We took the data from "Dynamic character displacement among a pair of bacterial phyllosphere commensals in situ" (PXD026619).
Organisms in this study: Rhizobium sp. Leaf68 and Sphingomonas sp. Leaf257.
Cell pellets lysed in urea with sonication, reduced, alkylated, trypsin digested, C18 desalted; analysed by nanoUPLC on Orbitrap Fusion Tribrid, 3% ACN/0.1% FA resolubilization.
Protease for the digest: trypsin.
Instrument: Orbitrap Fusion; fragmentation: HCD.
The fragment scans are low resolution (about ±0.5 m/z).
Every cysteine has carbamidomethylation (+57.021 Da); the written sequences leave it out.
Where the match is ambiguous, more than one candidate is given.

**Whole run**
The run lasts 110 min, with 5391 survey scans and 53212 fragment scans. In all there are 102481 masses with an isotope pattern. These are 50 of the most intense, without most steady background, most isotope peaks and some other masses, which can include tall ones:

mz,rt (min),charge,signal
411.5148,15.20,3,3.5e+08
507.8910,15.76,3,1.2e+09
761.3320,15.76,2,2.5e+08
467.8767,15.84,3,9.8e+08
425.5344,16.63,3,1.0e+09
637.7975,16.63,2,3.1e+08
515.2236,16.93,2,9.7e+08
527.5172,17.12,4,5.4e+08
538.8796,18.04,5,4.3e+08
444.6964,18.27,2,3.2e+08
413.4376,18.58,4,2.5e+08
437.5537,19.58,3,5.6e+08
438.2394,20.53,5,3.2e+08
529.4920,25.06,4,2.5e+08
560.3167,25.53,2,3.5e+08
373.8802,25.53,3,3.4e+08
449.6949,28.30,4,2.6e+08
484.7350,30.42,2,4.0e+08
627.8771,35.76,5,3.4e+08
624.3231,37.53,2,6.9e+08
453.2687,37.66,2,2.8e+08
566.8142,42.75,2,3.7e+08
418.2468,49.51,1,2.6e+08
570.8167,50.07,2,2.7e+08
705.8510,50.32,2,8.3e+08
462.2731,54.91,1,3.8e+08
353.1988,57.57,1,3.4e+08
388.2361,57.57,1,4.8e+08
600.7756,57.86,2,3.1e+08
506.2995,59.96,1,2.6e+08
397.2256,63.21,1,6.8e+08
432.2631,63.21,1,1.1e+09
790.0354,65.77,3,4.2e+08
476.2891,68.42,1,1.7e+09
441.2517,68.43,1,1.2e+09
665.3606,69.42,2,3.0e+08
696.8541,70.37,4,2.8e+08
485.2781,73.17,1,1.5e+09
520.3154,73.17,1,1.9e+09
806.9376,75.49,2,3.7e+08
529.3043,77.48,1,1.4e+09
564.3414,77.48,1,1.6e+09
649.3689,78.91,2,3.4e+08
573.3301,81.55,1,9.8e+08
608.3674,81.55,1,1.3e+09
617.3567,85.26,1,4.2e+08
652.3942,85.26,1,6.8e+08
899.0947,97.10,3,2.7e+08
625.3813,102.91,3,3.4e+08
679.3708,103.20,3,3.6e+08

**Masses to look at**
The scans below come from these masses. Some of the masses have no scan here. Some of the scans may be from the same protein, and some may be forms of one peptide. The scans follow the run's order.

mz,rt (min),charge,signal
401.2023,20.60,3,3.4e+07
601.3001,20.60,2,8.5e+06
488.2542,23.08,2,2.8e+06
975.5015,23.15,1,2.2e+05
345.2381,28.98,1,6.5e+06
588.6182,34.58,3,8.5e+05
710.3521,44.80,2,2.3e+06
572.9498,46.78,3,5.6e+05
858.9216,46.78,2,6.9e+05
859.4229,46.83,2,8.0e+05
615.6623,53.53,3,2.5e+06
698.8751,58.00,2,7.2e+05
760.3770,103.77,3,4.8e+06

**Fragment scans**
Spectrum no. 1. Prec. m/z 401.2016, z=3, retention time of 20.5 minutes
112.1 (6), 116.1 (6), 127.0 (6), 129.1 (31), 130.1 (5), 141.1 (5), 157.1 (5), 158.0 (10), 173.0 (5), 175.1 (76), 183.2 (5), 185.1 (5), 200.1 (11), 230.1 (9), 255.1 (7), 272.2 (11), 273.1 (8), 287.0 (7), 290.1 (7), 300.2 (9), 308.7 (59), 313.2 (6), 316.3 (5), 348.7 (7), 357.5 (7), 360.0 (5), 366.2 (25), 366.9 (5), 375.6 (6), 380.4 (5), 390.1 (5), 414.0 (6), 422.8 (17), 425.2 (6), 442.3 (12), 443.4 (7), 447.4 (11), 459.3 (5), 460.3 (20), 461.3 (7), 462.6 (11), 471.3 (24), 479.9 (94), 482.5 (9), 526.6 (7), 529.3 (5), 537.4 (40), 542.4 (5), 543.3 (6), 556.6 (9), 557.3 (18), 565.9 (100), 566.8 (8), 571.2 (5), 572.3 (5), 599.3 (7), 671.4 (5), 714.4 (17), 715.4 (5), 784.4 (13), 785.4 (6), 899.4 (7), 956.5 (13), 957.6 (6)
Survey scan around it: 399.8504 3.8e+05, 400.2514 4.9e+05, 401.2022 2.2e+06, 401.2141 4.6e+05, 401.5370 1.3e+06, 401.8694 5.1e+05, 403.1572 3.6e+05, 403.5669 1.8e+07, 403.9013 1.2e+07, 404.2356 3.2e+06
Potential peptides:
1. AGDNIDRGLDR - confident, 99%
Ions assigned:
129.1	b2
158.0	y1-NH3
175.1	y1
272.2	y2-H2O
290.1	y2
300.2	y5-NH3++ or y5-H2O++
308.7	y5++
366.2	y6++
422.8	y7++
442.3	y4-H2O
460.3	y4
461.3	y4 M+1
471.3	b5
479.9	y8++
537.4	y9++
565.9	y10++
714.4	y6-NH3 or a7

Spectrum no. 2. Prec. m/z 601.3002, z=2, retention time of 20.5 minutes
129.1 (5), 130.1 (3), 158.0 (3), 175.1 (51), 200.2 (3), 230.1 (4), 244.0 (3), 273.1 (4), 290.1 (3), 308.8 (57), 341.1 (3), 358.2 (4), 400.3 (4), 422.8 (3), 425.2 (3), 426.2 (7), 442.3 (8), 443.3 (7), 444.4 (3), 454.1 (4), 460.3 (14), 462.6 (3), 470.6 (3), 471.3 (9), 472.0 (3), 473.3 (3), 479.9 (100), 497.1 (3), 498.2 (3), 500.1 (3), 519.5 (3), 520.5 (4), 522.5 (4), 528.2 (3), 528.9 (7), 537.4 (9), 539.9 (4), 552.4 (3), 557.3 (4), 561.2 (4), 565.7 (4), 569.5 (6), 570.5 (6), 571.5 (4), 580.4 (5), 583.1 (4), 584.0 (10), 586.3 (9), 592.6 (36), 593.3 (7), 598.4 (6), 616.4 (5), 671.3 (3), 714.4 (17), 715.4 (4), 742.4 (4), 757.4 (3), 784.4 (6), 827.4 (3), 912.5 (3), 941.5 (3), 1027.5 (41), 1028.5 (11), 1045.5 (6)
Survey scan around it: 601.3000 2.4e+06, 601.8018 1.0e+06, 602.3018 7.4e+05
The same neutral mass as scan 1, at another charge and at about the same time. Recurring here: scan 1's b2, b5, y1, y2, y4, y5++, y8++ and y9++.
Potential peptides:
1. AGDNIDRGLDR - confident, 99%
Ions assigned:
129.1	b2
175.1	y1
290.1	y2
308.8	y5++
341.1	b4-NH3
358.2	b4
442.3	y4-H2O
460.3	y4
471.3	b5
479.9	y8++
537.4	y9++
586.3	b6
592.6	prec-H2O++
598.4	y5-H2O
616.4	y5
714.4	y6-NH3 or a7
742.4	b7
827.4	y7-NH3
912.5	b9
1027.5	b10
1028.5	b10 M+1

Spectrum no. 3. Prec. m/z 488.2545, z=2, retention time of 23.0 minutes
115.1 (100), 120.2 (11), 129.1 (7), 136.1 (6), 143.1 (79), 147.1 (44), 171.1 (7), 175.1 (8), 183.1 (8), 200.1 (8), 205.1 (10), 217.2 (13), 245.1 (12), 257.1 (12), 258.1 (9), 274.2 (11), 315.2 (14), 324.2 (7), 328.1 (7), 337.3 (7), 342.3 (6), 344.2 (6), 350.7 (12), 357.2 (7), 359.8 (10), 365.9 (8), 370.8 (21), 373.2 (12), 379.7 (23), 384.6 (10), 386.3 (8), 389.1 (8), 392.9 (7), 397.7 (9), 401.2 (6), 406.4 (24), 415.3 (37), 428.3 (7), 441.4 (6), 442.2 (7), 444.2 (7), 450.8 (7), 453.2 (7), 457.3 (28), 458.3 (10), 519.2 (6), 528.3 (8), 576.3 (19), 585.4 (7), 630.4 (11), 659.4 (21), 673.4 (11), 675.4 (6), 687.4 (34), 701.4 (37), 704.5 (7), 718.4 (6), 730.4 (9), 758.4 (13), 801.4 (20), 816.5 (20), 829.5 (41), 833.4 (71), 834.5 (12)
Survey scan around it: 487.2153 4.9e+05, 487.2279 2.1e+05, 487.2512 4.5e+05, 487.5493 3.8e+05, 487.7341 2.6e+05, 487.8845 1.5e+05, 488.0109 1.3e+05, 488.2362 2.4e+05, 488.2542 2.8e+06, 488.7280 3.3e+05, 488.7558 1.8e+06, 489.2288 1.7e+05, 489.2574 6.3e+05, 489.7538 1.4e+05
Potential peptides:
1. AAGTRPFQAG - confident, 98%
Ions assigned:
115.1	a2
120.2	Imm-F
129.1	y2-H2O
143.1	b2
147.1	y2
183.1	b3-NH3
200.1	b3
257.1	y3-H2O
415.3	b8++
457.3	b5
458.3	b5 M+1
519.2	y5
673.4	a7
675.4	y6
701.4	b7
758.4	y7-H2O
801.4	a8
829.5	b8
833.4	y8
834.5	y8 M+1

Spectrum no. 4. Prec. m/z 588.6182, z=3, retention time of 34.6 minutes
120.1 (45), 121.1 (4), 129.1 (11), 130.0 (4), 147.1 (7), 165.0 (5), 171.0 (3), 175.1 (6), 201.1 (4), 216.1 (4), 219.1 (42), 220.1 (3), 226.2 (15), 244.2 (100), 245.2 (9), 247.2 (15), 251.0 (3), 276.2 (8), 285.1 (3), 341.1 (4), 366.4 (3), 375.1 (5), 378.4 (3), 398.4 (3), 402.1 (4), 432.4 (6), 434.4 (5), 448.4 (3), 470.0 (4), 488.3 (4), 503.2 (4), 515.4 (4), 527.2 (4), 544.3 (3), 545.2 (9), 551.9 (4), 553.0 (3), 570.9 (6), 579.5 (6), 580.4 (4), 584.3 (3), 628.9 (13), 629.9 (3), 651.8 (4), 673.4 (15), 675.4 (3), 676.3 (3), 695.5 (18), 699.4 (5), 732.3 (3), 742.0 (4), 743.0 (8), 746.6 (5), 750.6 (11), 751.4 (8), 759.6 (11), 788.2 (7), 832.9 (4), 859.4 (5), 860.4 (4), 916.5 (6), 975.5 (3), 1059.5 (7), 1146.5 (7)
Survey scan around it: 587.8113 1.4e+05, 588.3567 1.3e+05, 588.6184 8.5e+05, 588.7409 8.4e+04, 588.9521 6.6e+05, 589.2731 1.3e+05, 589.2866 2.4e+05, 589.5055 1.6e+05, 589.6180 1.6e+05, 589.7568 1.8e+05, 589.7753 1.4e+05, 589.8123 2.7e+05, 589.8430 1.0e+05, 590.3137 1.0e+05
Potential peptides:
1. VFQSAEADGIACRDPK - confident, 99%
Ions assigned:
120.1	Imm-F
129.1	y1-H2O
147.1	y1
219.1	a2
226.2	y2-H2O
244.2	y2
247.2	b2
375.1	b3
545.2	b11++
551.9	y10++
651.8	y12++
675.4	y5
695.5	y13++
750.6	y14-H2O++
759.6	y14++
832.9	y15++
859.4	y7
916.5	y8

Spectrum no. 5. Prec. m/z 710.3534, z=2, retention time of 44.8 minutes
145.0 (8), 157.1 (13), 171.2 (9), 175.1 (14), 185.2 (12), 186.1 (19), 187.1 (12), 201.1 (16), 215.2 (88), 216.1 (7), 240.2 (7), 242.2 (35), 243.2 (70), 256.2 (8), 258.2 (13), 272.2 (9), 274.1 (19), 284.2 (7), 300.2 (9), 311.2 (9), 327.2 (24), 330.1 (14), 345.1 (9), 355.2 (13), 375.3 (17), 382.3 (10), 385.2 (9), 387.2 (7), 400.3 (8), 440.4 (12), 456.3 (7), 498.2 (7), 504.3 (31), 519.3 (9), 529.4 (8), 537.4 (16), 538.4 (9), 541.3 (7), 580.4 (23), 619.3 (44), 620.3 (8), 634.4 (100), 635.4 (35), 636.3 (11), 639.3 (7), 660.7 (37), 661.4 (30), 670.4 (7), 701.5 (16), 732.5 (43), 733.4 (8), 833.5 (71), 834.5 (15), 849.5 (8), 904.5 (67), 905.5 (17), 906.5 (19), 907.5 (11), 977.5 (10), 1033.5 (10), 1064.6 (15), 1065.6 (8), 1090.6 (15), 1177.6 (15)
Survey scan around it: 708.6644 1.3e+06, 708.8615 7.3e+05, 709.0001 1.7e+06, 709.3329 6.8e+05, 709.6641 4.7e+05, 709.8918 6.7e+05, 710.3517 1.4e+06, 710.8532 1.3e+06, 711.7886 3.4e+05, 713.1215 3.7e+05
Potential peptides:
1. LESGEATLDESIR - confident, 99%
Ions assigned:
157.1	y1-H2O
175.1	y1
215.2	a2
243.2	b2
330.1	b3
375.3	y3
387.2	b4
498.2	b5-H2O
504.3	y4
580.4	y11-H2O++
619.3	y5
620.3	y5 M+1
670.4	b7-H2O
701.5	prec-H2O++
732.5	y6
733.4	y6 M+1
833.5	y7
834.5	y7 M+1
904.5	y8
905.5	y8 M+1
1033.5	y9
1090.6	y10
1177.6	y11

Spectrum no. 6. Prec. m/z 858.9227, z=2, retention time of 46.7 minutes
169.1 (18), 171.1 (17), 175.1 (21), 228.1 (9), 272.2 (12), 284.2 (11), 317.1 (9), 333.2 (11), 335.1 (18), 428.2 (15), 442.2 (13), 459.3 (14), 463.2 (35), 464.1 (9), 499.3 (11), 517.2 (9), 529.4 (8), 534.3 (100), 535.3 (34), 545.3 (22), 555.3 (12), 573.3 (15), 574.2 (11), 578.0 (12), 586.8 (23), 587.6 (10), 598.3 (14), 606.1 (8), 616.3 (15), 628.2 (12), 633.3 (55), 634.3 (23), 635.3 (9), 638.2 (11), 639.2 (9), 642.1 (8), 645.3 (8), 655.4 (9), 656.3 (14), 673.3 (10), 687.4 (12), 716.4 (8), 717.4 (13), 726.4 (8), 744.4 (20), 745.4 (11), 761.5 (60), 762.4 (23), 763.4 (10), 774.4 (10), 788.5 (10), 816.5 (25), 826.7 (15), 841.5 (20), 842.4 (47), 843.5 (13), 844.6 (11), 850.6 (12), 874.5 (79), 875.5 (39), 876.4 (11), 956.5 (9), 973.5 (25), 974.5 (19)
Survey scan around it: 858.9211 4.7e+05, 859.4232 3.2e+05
Potential peptides:
1. VAGSGDEQVLQVAQCR - confident, 99%
Ions assigned:
171.1	b2
175.1	y1
228.1	b3
335.1	y2
459.3	a6
463.2	y3
464.1	y3 M+1
534.3	y4
535.3	y4 M+1
598.3	b7-H2O
616.3	b7
633.3	y5
634.3	y5 M+1
673.3	y11++
726.4	b8-H2O
744.4	b8
745.4	b8 M+1
761.5	y6
762.4	y6 M+1
874.5	y7
875.5	y7 M+1
956.5	b10
973.5	y8
974.5	y8 M+1

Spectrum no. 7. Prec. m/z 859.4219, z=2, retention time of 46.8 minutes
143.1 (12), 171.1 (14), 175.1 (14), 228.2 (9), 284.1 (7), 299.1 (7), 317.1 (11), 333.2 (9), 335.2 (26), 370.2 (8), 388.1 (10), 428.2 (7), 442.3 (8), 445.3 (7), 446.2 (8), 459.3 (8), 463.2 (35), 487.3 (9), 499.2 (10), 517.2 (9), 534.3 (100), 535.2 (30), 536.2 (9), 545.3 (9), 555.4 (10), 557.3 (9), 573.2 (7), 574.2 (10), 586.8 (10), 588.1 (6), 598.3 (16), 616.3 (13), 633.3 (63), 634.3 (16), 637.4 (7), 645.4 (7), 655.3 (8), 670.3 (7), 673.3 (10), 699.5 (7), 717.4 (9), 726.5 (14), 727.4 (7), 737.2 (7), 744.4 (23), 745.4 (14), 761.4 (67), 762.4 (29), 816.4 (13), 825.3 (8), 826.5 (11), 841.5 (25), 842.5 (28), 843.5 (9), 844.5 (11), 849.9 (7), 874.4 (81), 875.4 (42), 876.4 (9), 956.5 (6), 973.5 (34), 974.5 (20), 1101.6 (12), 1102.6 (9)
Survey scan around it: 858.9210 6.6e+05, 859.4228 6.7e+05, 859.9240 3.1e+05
Potential peptides:
1. VAGSGDEQVLQVAQCR isolated at M+1 - confident, 99%
Ions assigned:
143.1	a2
171.1	b2
175.1	y1
228.2	b3
317.1	y2-H2O
335.2	y2
445.3	y3-H2O
446.2	y3-NH3
459.3	a6
463.2	y3
487.3	b6
517.2	y4-NH3
534.3	y4
535.2	y4 M+1
598.3	b7-H2O
616.3	b7
633.3	y5
634.3	y5 M+1
673.3	y11++
744.4	b8
761.4	y6
762.4	y6 M+1
825.3	b9-H2O
826.5	b9-NH3
849.9	prec-H2O++
874.4	y7
875.4	y7 M+1
973.5	y8
974.5	y8 M+1
1101.6	y9
1102.6	y9 M+1

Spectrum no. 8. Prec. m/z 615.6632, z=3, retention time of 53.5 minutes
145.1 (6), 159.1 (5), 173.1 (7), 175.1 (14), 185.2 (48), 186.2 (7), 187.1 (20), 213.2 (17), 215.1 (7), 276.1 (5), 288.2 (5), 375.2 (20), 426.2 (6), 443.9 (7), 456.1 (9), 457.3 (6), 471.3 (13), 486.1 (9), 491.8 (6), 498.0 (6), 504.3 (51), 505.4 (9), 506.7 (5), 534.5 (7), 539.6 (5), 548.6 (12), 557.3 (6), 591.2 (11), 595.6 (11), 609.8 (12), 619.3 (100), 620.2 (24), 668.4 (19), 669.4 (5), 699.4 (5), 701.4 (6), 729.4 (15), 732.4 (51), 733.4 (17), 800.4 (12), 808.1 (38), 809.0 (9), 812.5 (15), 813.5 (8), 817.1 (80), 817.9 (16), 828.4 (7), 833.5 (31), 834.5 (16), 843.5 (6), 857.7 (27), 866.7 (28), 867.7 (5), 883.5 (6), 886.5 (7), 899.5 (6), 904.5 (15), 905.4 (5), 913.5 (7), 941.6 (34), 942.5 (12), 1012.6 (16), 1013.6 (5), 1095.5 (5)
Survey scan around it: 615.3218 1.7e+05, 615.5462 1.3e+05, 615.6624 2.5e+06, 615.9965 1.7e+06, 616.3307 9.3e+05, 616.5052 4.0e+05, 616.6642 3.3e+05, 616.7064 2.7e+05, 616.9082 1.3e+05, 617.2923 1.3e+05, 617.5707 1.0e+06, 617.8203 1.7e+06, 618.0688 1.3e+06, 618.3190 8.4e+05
Compared with scan 5, this peptide measures about 425.28 Da heavier. Shared peaks include that scan's y1, y3, y4, y5, y6, y7 and y8. Moved by the same mass: scan 5's b2 to 668.4 (b6 here), b4 to 812.5 (b8 here).
Potential peptides:
1. IVGRLESGEATLDESIR - confident, 99%
Ions assigned:
175.1	y1
185.2	a2
213.2	b2
288.2	y2
375.2	y3
426.2	b4
443.9	y8-H2O++
471.3	b9++
498.0	b10-H2O++
504.3	y4
505.4	y4 M+1
506.7	b10++
557.3	b11++
609.8	prec-H2O+++
619.3	y5
620.2	y5 M+1
668.4	b6
669.4	b6 M+1
701.4	y13-H2O++
732.4	y6
733.4	y6 M+1
808.1	y15-H2O++
812.5	b8
813.5	b8 M+1
817.1	y15++
833.5	y7
834.5	y7 M+1
857.7	y16-H2O++
866.7	y16++
886.5	y8-H2O
904.5	y8
905.4	y8 M+1
941.6	b9
942.5	b9 M+1
1012.6	b10
1013.6	b10 M+1

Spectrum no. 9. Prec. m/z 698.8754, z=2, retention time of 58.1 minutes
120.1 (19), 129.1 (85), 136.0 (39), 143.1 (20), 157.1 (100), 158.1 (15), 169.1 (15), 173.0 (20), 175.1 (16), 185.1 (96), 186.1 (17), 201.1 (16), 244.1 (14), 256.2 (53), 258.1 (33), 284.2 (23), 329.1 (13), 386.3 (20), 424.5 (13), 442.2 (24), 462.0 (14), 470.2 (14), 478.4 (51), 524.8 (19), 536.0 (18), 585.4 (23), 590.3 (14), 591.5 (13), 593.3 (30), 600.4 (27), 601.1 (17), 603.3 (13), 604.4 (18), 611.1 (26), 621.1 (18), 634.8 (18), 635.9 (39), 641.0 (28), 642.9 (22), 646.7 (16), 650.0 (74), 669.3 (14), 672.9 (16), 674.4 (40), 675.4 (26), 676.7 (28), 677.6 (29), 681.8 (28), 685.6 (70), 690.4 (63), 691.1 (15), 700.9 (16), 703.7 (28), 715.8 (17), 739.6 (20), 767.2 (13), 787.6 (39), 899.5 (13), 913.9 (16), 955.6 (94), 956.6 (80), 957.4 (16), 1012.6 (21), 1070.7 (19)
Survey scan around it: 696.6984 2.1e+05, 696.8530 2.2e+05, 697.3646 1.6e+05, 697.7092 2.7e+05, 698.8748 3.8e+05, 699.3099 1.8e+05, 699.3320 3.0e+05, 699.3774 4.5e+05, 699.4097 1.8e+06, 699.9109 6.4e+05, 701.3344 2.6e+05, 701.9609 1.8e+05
Potential peptides:
1. AIAADPALAEEVAR - confident, 99%
Ions assigned:
157.1	a2 or y1-H2O
175.1	y1
185.1	b2
256.2	b3
442.2	b5
478.4	y9++
536.0	y10++
585.4	y5-H2O
603.3	y5
674.4	y6
690.4	prec-H2O++
787.6	y7
955.6	y9
1070.7	y10

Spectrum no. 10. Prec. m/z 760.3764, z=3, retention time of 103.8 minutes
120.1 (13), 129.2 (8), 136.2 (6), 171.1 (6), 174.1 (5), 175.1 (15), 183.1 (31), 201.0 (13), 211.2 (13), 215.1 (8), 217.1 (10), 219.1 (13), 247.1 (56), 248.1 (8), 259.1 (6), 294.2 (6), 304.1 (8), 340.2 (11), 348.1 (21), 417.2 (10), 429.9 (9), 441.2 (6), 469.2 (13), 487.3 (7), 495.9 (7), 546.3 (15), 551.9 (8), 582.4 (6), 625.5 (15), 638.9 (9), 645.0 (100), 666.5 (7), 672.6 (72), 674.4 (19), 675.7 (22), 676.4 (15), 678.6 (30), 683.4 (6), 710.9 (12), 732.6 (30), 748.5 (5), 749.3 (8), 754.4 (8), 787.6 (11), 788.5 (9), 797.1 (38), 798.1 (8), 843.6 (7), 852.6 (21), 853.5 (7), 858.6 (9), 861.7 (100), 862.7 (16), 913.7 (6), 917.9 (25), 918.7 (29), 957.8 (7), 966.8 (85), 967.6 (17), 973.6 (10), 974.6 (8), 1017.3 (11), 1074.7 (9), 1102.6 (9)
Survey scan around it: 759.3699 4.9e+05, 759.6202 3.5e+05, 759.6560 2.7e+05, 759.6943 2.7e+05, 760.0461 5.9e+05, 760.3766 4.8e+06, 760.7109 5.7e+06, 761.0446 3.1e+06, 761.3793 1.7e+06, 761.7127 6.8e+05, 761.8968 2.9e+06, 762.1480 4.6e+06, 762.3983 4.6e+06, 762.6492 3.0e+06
Potential peptides:
1. MDTPIEELTFEDALKELER - confident, 99%
Ions assigned:
120.1	Imm-F
175.1	y1
219.1	a2
247.1	b2
304.1	y2
348.1	b3
417.2	y3
429.9	y7++
487.3	y8++
546.3	y4
551.9	y9++
625.5	y10++
645.0	y16+++ or b11-H2O++
674.4	y5
675.7	y11++
678.6	y17+++
732.6	y12++
754.4	prec-H2O+++
797.1	y13++
852.6	y14-H2O++
858.6	y7
861.7	y14++
917.9	y15++
966.8	y16++
973.6	y8
974.6	y8 M+1
1017.3	y17++
1074.7	y18++
1102.6	y9

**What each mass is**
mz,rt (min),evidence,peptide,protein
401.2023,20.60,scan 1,AGDNIDRGLDR,Lipoprotein (A0A7Y7QSM0)
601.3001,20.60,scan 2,AGDNIDRGLDR,Lipoprotein (A0A7Y7QSM0)
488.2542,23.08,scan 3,AAGTRPFQAG,xseB
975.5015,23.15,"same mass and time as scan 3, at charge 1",AAGTRPFQAG,xseB
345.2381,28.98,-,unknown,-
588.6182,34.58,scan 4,VFQSAEADGIACRDPK,Anti-sigma factor (A0ABU5LP66)
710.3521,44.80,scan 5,LESGEATLDESIR,xseB
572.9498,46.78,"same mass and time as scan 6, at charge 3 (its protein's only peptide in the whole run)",VAGSGDEQVLQVAQCR,Putative mRNA interferase YoeB (A0ABU5LMU7) (rests on one peptide)
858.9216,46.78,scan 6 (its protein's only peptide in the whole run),VAGSGDEQVLQVAQCR,Putative mRNA interferase YoeB (A0ABU5LMU7) (rests on one peptide)
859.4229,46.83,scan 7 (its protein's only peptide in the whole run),VAGSGDEQVLQVAQCR isolated at M+1,Putative mRNA interferase YoeB (A0ABU5LMU7) (rests on one peptide)
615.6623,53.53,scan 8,IVGRLESGEATLDESIR,xseB
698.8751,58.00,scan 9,AIAADPALAEEVAR,Anti-sigma factor (A0ABU5LP66)
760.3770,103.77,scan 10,MDTPIEELTFEDALKELER,xseB

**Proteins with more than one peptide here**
- Scans 3, 5, 8 and 10: 4 peptides of Exodeoxyribonuclease 7 small subunit (xseB, A0A147J4Z8, Sphingomonas sanguinis). These scans cover residues 1-36 and 70-79 of its 79 residues.
- Scans 4 and 9: 2 peptides of Anti-sigma factor (N4G62_06770, A0ABU5LP66, Sphingomonas sanguinis). These scans cover residues 27-40 and 159-174 of its 232 residues.